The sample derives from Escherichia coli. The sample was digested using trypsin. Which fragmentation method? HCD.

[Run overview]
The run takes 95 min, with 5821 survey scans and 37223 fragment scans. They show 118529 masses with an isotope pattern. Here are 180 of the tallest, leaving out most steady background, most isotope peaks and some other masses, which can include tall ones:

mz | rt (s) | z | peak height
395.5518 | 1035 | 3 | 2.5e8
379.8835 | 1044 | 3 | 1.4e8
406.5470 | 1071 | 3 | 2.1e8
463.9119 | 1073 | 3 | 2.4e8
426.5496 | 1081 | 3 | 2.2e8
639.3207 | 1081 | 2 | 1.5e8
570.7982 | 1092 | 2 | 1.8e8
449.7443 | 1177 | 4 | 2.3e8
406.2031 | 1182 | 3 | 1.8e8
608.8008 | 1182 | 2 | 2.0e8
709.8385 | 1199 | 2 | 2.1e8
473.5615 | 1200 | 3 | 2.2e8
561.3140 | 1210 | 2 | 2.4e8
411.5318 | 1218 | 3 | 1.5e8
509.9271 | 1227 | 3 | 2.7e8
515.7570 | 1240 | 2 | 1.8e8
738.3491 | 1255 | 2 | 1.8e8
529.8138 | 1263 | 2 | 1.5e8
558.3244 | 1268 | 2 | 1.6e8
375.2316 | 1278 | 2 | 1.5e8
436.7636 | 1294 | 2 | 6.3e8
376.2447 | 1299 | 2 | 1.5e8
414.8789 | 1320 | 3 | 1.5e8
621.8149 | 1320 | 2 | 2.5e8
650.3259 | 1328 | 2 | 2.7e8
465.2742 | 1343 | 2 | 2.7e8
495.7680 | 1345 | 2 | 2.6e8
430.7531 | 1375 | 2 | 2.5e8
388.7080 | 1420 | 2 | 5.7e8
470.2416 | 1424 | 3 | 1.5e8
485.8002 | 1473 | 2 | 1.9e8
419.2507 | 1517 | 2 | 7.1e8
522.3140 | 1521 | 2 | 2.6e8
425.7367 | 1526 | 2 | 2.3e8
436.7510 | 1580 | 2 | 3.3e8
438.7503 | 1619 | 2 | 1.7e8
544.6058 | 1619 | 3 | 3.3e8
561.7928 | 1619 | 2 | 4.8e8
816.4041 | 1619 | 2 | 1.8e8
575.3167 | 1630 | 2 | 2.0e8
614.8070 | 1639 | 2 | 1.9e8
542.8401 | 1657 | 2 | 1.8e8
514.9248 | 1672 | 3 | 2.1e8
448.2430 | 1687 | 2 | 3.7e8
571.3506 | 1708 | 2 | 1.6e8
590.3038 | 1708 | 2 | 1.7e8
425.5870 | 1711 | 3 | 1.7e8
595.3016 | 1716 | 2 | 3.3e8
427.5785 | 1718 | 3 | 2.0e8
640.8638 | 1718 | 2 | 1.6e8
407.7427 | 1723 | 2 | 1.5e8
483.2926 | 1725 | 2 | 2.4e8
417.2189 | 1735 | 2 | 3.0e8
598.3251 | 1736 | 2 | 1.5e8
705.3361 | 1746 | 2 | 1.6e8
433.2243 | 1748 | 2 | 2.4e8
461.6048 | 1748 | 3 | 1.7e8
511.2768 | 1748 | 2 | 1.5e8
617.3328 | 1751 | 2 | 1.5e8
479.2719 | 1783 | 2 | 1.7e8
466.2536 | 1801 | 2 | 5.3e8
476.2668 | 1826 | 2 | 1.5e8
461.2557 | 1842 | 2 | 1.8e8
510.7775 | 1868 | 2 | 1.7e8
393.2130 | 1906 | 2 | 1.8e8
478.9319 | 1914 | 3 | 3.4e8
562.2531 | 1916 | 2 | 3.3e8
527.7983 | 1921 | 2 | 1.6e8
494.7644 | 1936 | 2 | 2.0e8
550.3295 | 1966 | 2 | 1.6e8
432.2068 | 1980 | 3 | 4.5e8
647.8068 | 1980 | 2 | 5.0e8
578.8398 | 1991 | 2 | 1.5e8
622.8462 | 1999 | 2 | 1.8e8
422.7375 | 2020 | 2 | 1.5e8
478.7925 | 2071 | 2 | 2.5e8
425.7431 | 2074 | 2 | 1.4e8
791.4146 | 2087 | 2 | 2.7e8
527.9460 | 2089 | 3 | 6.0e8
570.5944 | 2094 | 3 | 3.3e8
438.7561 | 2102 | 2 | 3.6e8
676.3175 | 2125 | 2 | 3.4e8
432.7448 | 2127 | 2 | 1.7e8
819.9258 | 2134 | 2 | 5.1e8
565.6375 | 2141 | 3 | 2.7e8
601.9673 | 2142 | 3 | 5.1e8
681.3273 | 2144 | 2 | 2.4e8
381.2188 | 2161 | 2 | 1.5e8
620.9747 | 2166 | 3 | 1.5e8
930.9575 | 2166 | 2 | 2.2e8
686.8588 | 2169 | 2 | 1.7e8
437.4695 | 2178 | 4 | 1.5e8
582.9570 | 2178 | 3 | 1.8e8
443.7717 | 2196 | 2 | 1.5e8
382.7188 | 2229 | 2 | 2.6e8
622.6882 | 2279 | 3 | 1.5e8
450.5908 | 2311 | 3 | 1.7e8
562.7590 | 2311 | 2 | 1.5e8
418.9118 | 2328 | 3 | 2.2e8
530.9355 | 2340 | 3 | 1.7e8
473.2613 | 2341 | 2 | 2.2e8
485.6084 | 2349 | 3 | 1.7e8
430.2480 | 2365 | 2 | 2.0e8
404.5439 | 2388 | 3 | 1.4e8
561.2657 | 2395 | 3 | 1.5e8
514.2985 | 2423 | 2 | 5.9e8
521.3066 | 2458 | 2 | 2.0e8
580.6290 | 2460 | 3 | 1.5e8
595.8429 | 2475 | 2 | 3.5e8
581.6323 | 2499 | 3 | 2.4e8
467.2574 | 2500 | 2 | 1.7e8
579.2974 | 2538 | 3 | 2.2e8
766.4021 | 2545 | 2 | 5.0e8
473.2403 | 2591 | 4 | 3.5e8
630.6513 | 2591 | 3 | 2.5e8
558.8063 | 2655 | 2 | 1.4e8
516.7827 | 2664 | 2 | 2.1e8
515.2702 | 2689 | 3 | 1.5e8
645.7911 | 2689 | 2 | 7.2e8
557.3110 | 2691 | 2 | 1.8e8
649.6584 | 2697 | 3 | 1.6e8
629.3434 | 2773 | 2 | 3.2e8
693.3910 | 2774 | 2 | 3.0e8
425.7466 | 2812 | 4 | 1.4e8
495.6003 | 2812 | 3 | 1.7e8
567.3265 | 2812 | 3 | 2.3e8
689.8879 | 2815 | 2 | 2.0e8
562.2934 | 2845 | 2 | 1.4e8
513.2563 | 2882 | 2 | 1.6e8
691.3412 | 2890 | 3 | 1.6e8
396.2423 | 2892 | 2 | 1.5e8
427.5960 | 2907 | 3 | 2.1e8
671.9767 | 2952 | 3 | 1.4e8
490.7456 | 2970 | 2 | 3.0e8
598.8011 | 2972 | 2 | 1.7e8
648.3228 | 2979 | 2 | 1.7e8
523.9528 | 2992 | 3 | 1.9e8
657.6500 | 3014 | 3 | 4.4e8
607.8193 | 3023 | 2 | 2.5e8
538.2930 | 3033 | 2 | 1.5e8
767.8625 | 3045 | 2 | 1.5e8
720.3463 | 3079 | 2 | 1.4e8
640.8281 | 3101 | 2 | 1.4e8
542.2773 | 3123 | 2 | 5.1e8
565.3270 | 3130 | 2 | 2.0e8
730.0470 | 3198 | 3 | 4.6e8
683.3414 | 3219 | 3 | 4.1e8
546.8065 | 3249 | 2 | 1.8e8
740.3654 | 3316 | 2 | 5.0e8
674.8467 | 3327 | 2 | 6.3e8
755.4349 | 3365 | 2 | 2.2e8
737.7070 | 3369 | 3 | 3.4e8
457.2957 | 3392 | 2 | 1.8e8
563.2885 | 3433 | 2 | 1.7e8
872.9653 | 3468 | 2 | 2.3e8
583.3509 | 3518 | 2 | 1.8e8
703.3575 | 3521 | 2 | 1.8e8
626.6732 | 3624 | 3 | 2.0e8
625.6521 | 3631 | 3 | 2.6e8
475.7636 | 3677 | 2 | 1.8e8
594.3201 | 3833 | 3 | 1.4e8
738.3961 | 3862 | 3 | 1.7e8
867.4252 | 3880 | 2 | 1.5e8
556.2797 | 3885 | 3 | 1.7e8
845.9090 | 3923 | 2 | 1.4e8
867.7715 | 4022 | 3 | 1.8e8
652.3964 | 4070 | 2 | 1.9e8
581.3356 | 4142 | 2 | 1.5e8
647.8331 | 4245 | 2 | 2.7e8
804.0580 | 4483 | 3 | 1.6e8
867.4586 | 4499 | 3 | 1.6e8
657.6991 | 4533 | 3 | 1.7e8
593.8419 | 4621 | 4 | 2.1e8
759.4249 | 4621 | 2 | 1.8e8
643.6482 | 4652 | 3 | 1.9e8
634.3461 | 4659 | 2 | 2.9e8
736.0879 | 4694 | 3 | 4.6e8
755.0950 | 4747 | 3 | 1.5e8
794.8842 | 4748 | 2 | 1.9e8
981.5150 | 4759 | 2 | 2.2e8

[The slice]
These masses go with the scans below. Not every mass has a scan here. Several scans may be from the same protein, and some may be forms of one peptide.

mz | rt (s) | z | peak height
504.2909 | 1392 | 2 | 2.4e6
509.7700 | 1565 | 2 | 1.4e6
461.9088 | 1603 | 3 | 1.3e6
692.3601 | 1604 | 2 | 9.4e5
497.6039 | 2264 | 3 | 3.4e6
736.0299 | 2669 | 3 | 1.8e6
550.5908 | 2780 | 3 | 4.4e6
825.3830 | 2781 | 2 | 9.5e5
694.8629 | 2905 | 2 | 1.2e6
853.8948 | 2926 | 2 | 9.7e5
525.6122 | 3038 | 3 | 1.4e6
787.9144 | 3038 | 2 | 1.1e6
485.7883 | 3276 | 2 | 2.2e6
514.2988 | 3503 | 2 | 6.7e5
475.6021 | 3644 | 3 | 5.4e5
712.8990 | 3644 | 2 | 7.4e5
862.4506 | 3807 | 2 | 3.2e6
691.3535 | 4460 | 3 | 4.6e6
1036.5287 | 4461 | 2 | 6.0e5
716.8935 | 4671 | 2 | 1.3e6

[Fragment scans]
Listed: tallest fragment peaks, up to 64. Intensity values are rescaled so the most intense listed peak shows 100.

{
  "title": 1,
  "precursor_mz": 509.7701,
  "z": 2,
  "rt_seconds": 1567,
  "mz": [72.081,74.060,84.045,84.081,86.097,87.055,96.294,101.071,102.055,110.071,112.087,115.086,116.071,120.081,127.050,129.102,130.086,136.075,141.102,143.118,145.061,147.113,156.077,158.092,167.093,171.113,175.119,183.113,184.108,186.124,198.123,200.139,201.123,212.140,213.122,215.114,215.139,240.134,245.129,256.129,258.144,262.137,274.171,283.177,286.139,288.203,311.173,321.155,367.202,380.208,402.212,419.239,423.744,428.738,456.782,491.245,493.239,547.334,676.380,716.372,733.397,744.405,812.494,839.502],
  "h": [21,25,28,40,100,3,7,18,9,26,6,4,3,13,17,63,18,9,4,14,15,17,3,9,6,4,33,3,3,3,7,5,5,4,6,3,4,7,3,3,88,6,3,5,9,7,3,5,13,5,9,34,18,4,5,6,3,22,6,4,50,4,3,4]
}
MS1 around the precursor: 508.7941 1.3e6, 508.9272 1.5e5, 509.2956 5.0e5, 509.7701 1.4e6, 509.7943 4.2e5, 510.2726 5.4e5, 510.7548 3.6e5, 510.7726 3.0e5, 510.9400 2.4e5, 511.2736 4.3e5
Peak annotations: 175.119 [y1 +R], 419.239 [y3 +PF], 547.334 [y4 +K], 274.171 [y4++], 676.380 [y5 +E], 733.397 [y6 +G], 367.202 [y6++], 423.744 [y7++ +L], 286.139 [b2 +(+57.02)-DL], 158.092 [y1-NH3], 402.212 [y3-NH3], 716.372 [y6-NH3], 145.061 [a1], 258.144 [a2], 143.118 [LG-CO internal], 171.113 [LG internal], 245.129 [PF internal], 84.045 [immonium E-H2O], 84.081 [immonium K-NH3], 86.097 [immonium L/I], 102.055 [immonium E], 112.087 [immonium R-NH3], 120.081 [immonium F]
Shortlist:
1. (+57.02)-DLGEKPFR: moderate
2. D(+57.02)LGEKPFR: very weak

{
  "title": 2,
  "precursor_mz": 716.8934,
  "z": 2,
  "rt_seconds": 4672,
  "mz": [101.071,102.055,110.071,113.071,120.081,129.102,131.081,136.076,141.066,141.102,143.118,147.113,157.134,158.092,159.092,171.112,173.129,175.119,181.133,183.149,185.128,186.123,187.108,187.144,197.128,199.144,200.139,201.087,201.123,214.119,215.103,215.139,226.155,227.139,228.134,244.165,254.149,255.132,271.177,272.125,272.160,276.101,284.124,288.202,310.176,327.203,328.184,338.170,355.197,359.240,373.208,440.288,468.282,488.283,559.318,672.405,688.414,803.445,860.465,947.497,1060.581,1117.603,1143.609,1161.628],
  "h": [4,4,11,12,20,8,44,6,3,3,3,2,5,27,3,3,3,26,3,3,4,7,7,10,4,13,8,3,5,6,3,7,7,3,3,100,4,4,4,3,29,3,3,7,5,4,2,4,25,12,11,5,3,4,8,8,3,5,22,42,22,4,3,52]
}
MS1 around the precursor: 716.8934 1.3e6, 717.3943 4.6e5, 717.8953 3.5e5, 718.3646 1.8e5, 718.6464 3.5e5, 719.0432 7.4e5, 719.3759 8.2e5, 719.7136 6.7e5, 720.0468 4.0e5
Peak annotations: 175.119 [y1 +R], 288.202 [y2 +I], 359.240 [y3 +A], 488.283 [y4 +E], 559.318 [y5 +A], 672.405 [y6 +L], 803.445 [y7 +M], 860.465 [y8 +G], 947.497 [y9 +S], 1060.581 [y10 +L], 1161.628 [y11 +T], 272.160 [b2 +(+57.02)-TL], 373.208 [b3 +T], 158.092 [y1-NH3], 271.177 [y2-NH3], 1143.609 [y11-H2O], 254.149 [b2-H2O], 355.197 [b3-H2O], 468.282 [b4-H2O], 131.081 [a1], 244.165 [a2], 157.134 [LA-CO internal], 173.129 [LS-CO internal], 185.128 [LA internal], 187.144 [LT-CO internal], 197.128 [LT-H2O internal], 201.087 [AE internal], 201.123 [LS internal], 215.139 [LT internal], 272.125 [AEA internal], 276.101 [SGM internal], 102.055 [immonium E]
Shortlist:
1. (+57.02)-TLTLSGMLAEAIR: weak

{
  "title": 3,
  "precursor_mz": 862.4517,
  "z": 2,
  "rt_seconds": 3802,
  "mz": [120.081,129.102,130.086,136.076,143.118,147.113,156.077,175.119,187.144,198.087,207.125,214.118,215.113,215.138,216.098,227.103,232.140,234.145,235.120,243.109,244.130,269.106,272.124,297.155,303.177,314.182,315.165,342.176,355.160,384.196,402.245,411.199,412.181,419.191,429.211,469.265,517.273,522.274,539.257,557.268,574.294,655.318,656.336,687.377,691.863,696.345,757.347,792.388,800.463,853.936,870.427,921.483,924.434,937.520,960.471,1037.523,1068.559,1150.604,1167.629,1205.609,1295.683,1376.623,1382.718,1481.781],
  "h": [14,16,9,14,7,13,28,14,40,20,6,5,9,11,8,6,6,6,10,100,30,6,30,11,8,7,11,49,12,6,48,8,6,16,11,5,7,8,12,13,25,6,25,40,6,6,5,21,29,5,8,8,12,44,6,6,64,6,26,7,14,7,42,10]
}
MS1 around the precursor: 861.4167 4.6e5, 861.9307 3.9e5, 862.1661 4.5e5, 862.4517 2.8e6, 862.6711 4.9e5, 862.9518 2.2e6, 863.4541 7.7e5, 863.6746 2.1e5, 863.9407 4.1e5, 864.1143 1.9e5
Peak annotations: 175.119 [y1 +R], 232.140 [y2 +G], 303.177 [y3 +A], 402.245 [y4 +V], 517.273 [y5 +D], 574.294 [y6 +G], 687.377 [y7 +I], 800.463 [y8 +I], 937.520 [y9 +H], 469.265 [y9++], 1068.559 [y10 +M], 1167.629 [y11 +V], 1295.683 [y12 +Q], 1382.718 [y13 +S], 691.863 [y13++], 1481.781 [y14 +V], 243.109 [b2 +(+57.02)-AN], 342.176 [b3 +V], 429.211 [b4 +S], 557.268 [b5 +Q], 656.336 [b6 +V], 924.434 [b8 +MH], 1037.523 [b9 +I], 1150.604 [b10 +I], 411.199 [b4-H2O], 412.181 [b4-NH3], 539.257 [b5-H2O], 215.113 [a2], 314.182 [a3], 853.936 [precursor-NH3++], 198.087 [SQ-H2O internal], 214.118 [NV internal], 216.098 [SQ internal], 269.106 [MH internal], 272.124 [GDV internal], 297.155 [VSQ-H2O internal], 315.165 [VSQ internal]
Shortlist:
1. (+57.02)-ANVSQVMHIIGDVAGR: moderate

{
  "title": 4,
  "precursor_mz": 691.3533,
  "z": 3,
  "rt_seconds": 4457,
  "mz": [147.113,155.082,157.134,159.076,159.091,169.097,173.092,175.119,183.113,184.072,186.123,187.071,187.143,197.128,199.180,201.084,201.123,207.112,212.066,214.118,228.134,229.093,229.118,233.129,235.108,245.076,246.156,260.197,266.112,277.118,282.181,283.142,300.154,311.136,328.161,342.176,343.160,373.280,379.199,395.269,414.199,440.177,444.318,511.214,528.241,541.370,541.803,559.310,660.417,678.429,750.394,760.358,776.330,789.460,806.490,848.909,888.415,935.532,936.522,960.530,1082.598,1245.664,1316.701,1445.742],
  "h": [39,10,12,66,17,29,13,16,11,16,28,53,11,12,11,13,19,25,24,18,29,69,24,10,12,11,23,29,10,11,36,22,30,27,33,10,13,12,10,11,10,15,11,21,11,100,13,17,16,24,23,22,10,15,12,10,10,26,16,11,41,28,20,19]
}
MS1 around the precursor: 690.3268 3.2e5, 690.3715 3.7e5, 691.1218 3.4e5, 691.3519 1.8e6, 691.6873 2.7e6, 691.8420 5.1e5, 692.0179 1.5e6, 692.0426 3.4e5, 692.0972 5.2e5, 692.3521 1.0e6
Peak annotations: 147.113 [y1 +K], 260.197 [y2 +L], 373.280 [y3 +L], 187.143 [y3++], 444.318 [y4 +A], 541.370 [y5 +P], 678.429 [y6 +H], 806.490 [y7 +Q], 935.532 [y8 +E], 1082.598 [y9 +F], 541.803 [y9++], 1245.664 [y10 +Y], 1316.701 [y11 +A], 1445.742 [y12 +E], 187.071 [b2 +DA], 300.154 [b3 +I], 414.199 [b4 +N], 528.241 [b5 +N], 789.460 [y7-NH3], 511.214 [b5-NH3], 159.076 [a2], 169.097 [PA internal], 186.123 [NV-CO internal], 201.123 [VE-CO internal], 207.112 [AY-CO internal], 214.118 [NV internal], 228.134 [IN internal], 229.093 [NN internal], 229.118 [VE internal], 235.108 [AY internal], 277.118 [FE internal], 282.181 [PAL internal], 328.161 [NNV internal], 342.176 [INN internal], 343.160 [NVE internal]
Shortlist:
1. DAINNVEAYFEQHPALLK: very strong

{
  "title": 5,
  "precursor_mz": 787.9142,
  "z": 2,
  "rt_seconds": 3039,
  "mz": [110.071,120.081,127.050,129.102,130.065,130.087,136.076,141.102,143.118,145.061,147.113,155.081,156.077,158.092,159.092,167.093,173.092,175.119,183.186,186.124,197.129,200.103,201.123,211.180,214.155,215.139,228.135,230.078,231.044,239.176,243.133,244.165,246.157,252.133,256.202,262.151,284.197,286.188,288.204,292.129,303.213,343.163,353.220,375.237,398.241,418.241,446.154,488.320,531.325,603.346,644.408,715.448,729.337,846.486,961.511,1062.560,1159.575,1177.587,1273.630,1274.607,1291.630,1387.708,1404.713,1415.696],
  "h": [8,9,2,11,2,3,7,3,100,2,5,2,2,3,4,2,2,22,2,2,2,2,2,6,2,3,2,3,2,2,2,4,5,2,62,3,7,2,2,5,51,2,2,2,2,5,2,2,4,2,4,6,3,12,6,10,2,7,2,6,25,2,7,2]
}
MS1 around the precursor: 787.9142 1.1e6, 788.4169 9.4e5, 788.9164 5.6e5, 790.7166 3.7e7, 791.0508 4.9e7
Peak annotations: 175.119 [y1 +R], 303.213 [y2 +K], 418.241 [y3 +D], 531.325 [y4 +I], 644.408 [y5 +I], 715.448 [y6 +A], 846.486 [y7 +M], 961.511 [y8 +D], 1062.560 [y9 +T], 1177.587 [y10 +D], 1291.630 [y11 +N], 1404.713 [y12 +L], 284.197 [b2 +(+57.02)-LL], 398.241 [b3 +N], 729.337 [b6 +DTD], 158.092 [y1-NH3], 286.188 [y2-NH3], 1159.575 [y10-H2O], 1273.630 [y11-H2O], 1274.607 [y11-NH3], 143.118 [a1], 256.202 [a2], 228.135 [LN internal], 230.078 [ND internal], 343.163 [LND internal], 446.154 [NDTD internal]
Shortlist:
1. (+57.02)-LLNDTDMAIIDKR: strong

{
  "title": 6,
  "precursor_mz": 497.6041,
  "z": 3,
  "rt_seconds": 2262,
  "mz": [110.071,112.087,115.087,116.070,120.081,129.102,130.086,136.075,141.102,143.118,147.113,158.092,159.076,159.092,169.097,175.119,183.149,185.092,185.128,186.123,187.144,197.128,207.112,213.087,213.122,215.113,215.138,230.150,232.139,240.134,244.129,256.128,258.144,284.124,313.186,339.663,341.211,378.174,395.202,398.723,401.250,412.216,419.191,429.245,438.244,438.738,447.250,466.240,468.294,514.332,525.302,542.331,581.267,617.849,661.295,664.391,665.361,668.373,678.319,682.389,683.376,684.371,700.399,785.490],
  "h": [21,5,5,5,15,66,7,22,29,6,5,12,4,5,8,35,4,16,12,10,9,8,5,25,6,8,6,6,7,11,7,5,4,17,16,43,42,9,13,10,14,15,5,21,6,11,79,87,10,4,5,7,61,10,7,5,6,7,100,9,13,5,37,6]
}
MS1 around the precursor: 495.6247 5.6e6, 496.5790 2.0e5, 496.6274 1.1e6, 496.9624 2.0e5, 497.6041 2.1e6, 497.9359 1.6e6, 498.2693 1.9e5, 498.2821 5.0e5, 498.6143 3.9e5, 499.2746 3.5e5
Peak annotations: none
Shortlist: unidentified

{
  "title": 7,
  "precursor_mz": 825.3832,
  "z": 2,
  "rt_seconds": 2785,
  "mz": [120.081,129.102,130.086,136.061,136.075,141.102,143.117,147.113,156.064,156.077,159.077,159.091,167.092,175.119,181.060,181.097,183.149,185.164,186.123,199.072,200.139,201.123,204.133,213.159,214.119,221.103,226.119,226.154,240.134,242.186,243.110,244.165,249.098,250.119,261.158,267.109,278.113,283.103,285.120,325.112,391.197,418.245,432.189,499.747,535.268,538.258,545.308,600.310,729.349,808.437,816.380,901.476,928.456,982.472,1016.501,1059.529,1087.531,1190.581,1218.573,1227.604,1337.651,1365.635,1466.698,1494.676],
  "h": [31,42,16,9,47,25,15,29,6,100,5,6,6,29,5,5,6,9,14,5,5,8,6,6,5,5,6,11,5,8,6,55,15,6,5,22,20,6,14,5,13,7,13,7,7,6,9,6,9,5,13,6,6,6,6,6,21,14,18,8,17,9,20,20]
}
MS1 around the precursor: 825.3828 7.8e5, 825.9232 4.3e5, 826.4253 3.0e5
Peak annotations: 156.077 [y1 +H], 285.120 [y2 +E], 432.189 [y3 +F], 600.310 [b5], 729.349 [b6 +E], 816.380 [b7 +S], 1016.501 [b9 +IS], 1087.531 [b10 +A], 1218.573 [b11 +M], 1365.635 [b12 +F], 1494.676 [b13 +E], 267.109 [y2-H2O], 499.747 [b9-H2O++], 535.268 [b10-H2O++], 1190.581 [a11], 1337.651 [a12], 1466.698 [a13], 120.081 [immonium F]
Shortlist:
1. RISNEESISAMFEH: very strong

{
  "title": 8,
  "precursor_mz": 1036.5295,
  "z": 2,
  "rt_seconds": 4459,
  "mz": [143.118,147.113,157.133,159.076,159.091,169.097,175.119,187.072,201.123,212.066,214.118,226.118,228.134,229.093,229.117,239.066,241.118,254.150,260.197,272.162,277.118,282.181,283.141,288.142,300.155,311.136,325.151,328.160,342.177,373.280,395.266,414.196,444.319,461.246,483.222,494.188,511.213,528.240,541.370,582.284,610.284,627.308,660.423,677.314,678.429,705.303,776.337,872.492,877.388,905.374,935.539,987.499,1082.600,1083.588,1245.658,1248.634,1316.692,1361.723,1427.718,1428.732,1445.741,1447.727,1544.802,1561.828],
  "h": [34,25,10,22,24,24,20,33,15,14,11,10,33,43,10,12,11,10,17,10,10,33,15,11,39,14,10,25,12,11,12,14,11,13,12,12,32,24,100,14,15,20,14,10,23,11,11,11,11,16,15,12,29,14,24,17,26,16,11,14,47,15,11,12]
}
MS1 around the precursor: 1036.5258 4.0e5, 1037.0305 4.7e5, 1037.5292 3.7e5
Same neutral mass as scan 4, at another charge and at about the same time. Recurring here: that scan's y4, y5, y6, y8, y9, y10, y11 and y12.
Peak annotations: 147.113 [y1 +K], 260.197 [y2 +L], 373.280 [y3 +L], 444.319 [y4 +A], 541.370 [y5 +P], 678.429 [y6 +H], 935.539 [y8 +EQ], 1082.600 [y9 +F], 1245.658 [y10 +Y], 1316.692 [y11 +A], 1445.741 [y12 +E], 1544.802 [y13 +V], 187.072 [b2 +DA], 300.155 [b3 +I], 414.196 [b4 +N], 528.240 [b5 +N], 627.308 [b6 +V], 1427.718 [y12-H2O], 511.213 [b5-NH3], 610.284 [b6-NH3], 159.076 [a2], 272.162 [a3], 169.097 [PA internal], 201.123 [VE-CO internal], 214.118 [NV internal], 228.134 [IN internal], 229.093 [NN internal], 229.117 [VE internal], 277.118 [FE internal], 282.181 [PAL internal], 311.136 [YF internal], 328.160 [NNV internal], 342.177 [INN internal], 395.266 [PALL internal], 1428.732 [y12-H2O isotope]
Shortlist:
1. DAINNVEAYFEQHPALLK: very strong

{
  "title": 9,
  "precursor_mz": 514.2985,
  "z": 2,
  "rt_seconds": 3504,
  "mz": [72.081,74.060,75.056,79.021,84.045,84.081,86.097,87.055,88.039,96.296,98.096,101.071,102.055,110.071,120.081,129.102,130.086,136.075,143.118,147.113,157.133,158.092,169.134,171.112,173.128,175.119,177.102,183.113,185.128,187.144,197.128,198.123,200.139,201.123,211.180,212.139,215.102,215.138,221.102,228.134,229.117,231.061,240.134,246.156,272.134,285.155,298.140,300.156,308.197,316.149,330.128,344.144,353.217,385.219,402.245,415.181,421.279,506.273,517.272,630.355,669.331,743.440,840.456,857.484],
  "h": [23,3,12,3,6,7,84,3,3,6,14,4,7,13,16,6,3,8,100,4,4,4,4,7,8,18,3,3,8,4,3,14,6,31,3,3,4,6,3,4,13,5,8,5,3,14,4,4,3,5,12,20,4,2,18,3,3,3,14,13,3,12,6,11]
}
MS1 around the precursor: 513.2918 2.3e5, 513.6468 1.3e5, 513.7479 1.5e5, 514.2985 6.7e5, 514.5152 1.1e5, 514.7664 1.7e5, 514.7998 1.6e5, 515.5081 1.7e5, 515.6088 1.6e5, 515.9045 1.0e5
Peak annotations: 175.119 [y1 +R], 402.245 [y3 +LN], 517.272 [y4 +D], 630.355 [y5 +L], 743.440 [y6 +L], 857.484 [y7 +N], 171.112 [b1 +(+57.02)-I], 285.155 [b2 +N], 158.092 [y1-NH3], 272.134 [y2-NH3], 385.219 [y3-NH3], 840.456 [y7-NH3], 143.118 [a1], 200.139 [NL-CO internal], 201.123 [LD-CO internal], 228.134 [NL internal], 229.117 [LD internal], 86.097 [immonium L/I], 87.055 [immonium N], 88.039 [immonium D]
Shortlist:
1. (+57.02)-INLLDLNR: strong

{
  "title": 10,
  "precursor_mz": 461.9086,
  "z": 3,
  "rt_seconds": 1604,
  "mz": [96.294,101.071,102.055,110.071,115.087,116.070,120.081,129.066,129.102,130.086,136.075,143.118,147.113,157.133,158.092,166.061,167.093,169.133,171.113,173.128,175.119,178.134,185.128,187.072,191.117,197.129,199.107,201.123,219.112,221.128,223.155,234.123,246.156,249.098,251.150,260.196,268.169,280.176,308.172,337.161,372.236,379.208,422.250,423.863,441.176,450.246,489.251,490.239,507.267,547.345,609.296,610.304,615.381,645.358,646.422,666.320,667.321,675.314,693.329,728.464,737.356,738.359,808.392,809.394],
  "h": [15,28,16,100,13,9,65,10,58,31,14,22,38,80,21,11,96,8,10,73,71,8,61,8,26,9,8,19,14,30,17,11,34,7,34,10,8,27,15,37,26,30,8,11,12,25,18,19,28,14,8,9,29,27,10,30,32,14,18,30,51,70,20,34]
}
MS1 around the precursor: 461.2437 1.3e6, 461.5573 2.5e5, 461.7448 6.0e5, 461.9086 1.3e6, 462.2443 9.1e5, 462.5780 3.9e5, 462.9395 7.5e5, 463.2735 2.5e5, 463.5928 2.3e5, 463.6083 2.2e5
Peak annotations: 175.119 [y1 +R], 379.208 [y3 +GF], 507.267 [y4 +Q], 693.329 [y6 +GE], 337.161 [b3 +AQH], 450.246 [b4 +I], 158.092 [y1-NH3], 490.239 [y4-NH3], 675.314 [y6-H2O], 422.250 [a4], 101.071 [immonium Q], 102.055 [immonium E], 110.071 [immonium H], 120.081 [immonium F]
Shortlist:
1. AQHILQGEQGFR: very strong

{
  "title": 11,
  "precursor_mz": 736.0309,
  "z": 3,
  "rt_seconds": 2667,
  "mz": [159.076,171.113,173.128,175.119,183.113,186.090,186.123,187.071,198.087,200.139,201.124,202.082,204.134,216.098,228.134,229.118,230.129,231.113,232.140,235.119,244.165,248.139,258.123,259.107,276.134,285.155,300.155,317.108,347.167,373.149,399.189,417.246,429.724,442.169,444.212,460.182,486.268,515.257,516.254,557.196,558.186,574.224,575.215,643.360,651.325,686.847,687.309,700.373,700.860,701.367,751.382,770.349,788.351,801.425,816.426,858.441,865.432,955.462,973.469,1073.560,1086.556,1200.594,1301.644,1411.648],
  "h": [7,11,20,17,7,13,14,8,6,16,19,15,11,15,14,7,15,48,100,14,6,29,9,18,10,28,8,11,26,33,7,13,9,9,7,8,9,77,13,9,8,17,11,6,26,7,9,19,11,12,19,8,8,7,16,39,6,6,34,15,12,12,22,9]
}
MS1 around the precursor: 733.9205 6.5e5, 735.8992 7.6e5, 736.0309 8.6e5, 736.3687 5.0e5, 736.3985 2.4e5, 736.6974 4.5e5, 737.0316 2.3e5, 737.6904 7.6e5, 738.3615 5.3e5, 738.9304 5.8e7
Peak annotations: 175.119 [y1 +R], 232.140 [y2 +G], 347.167 [y3 +N(+0.98)], 515.257 [y5 +PA], 700.373 [y7 +GK], 801.425 [y8 +T], 858.441 [y9 +G], 429.724 [y9++], 973.469 [y10 +D], 1086.556 [y11 +L], 1200.594 [y12 +N], 1301.644 [y13 +T], 651.325 [y13++], 700.860 [y14++ +V], 751.382 [y15++ +T], 865.432 [y17++ +DI], 276.134 [b2 +QF], 955.462 [y10-H2O], 258.123 [b2-H2O], 259.107 [b2-NH3], 373.149 [b3-NH3], 460.182 [b4-NH3], 574.224 [b5-H2O], 575.215 [b5-NH3], 687.309 [b6-H2O], 788.351 [b7-H2O], 248.139 [a2], 159.076 [GT internal], 173.128 [TV-CO internal], 183.113 [TV-H2O internal], 186.123 [GK internal], 187.071 [AN(+0.98) internal], 198.087 [TN-H2O internal], 200.139 [NL-CO internal], 201.124 [TV internal], 202.082 [NS internal], 216.098 [TN internal], 228.134 [NL internal], 229.118 [DI internal], 317.108 [NSD internal], 444.212 [TNLD internal], 701.367 [y14++ isotope]
Shortlist:
1. QFNSDITVTNLDGTGKPAN(+0.98)GR: very strong

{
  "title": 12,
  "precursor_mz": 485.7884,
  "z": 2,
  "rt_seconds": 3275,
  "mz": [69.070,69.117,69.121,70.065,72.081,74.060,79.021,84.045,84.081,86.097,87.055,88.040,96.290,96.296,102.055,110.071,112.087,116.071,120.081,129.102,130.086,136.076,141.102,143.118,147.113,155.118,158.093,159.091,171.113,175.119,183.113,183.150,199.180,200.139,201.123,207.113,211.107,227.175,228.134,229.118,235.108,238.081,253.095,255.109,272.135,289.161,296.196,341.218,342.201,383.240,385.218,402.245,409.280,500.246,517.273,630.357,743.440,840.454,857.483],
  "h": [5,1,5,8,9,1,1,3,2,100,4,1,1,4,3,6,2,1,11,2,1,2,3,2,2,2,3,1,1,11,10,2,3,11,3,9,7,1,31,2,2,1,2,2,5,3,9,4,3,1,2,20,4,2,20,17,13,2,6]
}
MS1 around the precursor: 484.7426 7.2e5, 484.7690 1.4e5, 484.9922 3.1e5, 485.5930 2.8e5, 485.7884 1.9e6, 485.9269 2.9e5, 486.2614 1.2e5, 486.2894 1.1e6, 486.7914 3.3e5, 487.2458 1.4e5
Relative to scan 9, the neutral mass is about 57.02 Da lighter. The peaks in common include scan 9's y1, y3, y4, y5, y6 and y7. Moved by the same mass: scan 9's b2 to 228.134.
Peak annotations: 175.119 [y1 +R], 289.161 [y2 +N], 402.245 [y3 +L], 517.273 [y4 +D], 630.357 [y5 +L], 743.440 [y6 +L], 857.483 [y7 +N], 228.134 [b2 +IN], 341.218 [b3 +L], 158.093 [y1-NH3], 272.135 [y2-NH3], 385.218 [y3-NH3], 500.246 [y4-NH3], 840.454 [y7-NH3], 211.107 [b2-NH3], 200.139 [a2], 199.180 [LL-CO internal], 201.123 [LD-CO internal], 227.175 [LL internal], 229.118 [LD internal], 342.201 [LLD internal], 86.097 [immonium L/I], 87.055 [immonium N], 88.040 [immonium D], 112.087 [immonium R-NH3]
Shortlist:
1. INLLDLNR: very strong

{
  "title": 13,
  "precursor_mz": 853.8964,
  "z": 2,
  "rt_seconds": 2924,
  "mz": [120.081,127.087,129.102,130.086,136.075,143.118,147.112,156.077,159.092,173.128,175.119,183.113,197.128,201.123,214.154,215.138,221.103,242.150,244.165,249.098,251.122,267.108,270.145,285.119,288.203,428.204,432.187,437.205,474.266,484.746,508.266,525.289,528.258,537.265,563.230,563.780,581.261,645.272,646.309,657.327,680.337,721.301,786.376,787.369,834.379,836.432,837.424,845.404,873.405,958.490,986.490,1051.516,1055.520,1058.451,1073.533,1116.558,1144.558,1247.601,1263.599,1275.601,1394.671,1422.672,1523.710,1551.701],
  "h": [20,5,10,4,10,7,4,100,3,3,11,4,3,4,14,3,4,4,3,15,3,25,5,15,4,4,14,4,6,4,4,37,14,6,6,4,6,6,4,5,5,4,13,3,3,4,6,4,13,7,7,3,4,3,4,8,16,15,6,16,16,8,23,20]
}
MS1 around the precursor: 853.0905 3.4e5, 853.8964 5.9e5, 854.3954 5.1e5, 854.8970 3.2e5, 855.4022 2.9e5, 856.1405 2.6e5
Peak annotations: 156.077 [y1 +H], 285.119 [y2 +E], 432.187 [y3 +F], 563.230 [y4 +M], 721.301 [y6 +SA], 834.379 [y7 +I], 657.327 [b5], 786.376 [b6 +E], 873.405 [b7 +S], 437.205 [b7++], 986.490 [b8 +I], 1073.533 [b9 +S], 537.265 [b9++], 1144.558 [b10 +A], 1275.601 [b11 +M], 1422.672 [b12 +F], 1551.701 [b13 +E], 267.108 [y2-H2O], 428.204 [b7-H2O++], 484.746 [b8-H2O++], 1055.520 [b9-H2O], 528.258 [b9-H2O++], 563.780 [b10-H2O++], 958.490 [a8], 1116.558 [a10], 1247.601 [a11], 1394.671 [a12], 1523.710 [a13], 173.128 [IS-CO internal], 183.113 [IS-H2O internal], 201.123 [IS internal], 120.081 [immonium F]
Shortlist:
1. (+57.02)-RISNEESISAMFEH: weak
2. RISNE(+57.02)ESISAMFEH: very weak

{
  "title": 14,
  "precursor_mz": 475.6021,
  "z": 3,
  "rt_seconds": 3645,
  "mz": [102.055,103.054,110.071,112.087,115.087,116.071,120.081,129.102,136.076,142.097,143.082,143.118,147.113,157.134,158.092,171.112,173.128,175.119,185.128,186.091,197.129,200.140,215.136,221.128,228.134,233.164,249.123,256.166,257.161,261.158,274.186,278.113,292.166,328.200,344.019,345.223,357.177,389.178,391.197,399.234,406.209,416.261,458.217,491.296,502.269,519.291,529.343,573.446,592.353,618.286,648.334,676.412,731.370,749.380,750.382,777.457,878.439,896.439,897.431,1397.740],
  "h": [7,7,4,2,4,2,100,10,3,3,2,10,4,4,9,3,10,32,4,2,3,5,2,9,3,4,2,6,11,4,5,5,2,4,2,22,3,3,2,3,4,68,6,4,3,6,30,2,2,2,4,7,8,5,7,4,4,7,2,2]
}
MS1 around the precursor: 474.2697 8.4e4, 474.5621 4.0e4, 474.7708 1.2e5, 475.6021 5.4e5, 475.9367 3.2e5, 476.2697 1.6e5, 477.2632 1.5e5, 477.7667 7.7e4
Peak annotations: 175.119 [y1 +R], 274.186 [y2 +V], 345.223 [y3 +A], 416.261 [y4 +A], 529.343 [y5 +L], 676.412 [y6 +F], 777.457 [y7 +T], 292.166 [b2 +KY], 406.209 [b3 +N], 519.291 [b4 +I], 648.334 [b5 +E], 749.380 [b6 +T], 896.439 [b7 +F], 158.092 [y1-NH3], 257.161 [y2-NH3], 328.200 [y3-NH3], 399.234 [y4-NH3], 389.178 [b3-NH3], 502.269 [b4-NH3], 731.370 [b6-H2O], 878.439 [b7-H2O], 491.296 [a4], 115.087 [AA-CO internal], 143.082 [AA internal], 143.118 [AV-CO internal], 157.134 [LA-CO internal], 171.112 [AV internal], 185.128 [LA internal], 200.140 [NI-CO internal], 221.128 [TF-CO internal], 228.134 [NI internal], 233.164 [FL-CO internal], 249.123 [TF internal], 256.166 [LAA internal], 261.158 [FL internal], 278.113 [YN internal], 357.177 [NIE internal], 391.197 [YNI internal], 102.055 [immonium E], 112.087 [immonium R-NH3], 120.081 [immonium F], 136.076 [immonium Y]
Shortlist:
1. KYNIETFLAAVR: very strong

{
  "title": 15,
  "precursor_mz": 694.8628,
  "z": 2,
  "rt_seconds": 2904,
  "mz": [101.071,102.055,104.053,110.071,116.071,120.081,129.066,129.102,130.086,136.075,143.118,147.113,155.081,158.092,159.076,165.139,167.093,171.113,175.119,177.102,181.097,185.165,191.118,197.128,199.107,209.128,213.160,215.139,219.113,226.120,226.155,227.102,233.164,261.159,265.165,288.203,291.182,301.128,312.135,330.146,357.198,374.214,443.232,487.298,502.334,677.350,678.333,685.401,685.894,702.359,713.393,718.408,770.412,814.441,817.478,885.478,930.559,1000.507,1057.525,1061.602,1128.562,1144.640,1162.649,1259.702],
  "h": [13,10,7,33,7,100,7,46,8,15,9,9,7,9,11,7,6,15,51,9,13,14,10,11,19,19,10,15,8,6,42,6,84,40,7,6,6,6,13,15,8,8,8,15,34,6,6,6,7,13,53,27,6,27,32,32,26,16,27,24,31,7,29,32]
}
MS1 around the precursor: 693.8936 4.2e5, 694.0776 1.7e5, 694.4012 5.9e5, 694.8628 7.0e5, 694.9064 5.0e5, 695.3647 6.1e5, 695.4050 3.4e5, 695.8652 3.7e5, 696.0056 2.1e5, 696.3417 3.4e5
Peak annotations: 175.119 [y1 +R], 374.214 [y3 +AQ], 487.298 [y4 +L], 713.393 [y6 +PE], 357.198 [y6++], 814.441 [y7 +T], 885.478 [y8 +A], 1000.507 [y9 +N(+0.98)], 1057.525 [y10 +G], 1128.562 [y11 +A], 261.159 [b2 +LF], 158.092 [y1-NH3], 233.164 [a2], 129.066 [AG internal], 171.113 [TP-CO internal], 181.097 [TP-H2O internal], 191.118 [FA-CO internal], 199.107 [TP internal], 219.113 [FA internal], 227.102 [PE internal], 101.071 [immonium Q], 102.055 [immonium E], 120.081 [immonium F]
Shortlist:
1. LFAGN(+0.98)ATPELAQR: very strong

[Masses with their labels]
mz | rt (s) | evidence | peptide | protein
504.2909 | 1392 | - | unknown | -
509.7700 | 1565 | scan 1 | (+57.02)-DLGEKPFR (site uncertain) | rlmN
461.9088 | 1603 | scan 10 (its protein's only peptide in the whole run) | AQHILQGEQGFR | polB (rests on one peptide)
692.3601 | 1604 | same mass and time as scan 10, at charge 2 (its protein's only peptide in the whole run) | AQHILQGEQGFR | polB (rests on one peptide)
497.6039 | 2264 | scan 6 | unknown | -
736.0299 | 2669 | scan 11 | QFNSDITVTNLDGTGKPAN(+0.98)GR | fruB
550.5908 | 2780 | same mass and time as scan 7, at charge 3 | RISNEESISAMFEH | prs
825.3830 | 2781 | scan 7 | RISNEESISAMFEH | prs
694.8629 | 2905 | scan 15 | LFAGN(+0.98)ATPELAQR | prs
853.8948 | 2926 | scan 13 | (+57.02)-RISNEESISAMFEH (only a guess) | prs, if the peptide is right
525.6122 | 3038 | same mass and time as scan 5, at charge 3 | (+57.02)-LLNDTDMAIIDKR | prs
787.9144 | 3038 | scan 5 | (+57.02)-LLNDTDMAIIDKR | prs
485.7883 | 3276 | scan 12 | INLLDLNR | rlmN
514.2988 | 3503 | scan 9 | (+57.02)-INLLDLNR | rlmN
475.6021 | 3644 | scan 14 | KYNIETFLAAVR | rlmN
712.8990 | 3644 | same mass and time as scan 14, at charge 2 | KYNIETFLAAVR | rlmN
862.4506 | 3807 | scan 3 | (+57.02)-ANVSQVMHIIGDVAGR (uncertain) | prs, if the peptide is right
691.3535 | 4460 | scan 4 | DAINNVEAYFEQHPALLK | pitA
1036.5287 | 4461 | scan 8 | DAINNVEAYFEQHPALLK | pitA
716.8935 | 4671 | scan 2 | (+57.02)-TLTLSGMLAEAIR (only a guess) | prs, if the peptide is right

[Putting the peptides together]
- Scans 1, 9, 12 and 14: 3 peptides of Dual-specificity RNA methyltransferase RlmN (rlmN, Q8XAA4). These scans cover residues 18-25, 34-41 and 251-262 of its 384 residues.
- Scans 5, 7 and 15: 3 peptides of Ribose-phosphate pyrophosphokinase (prs, P0A719). These scans cover residues 6-18, 183-195 and 302-315 of its 315 residues. Scans 2, 3 and 13 may belong here too.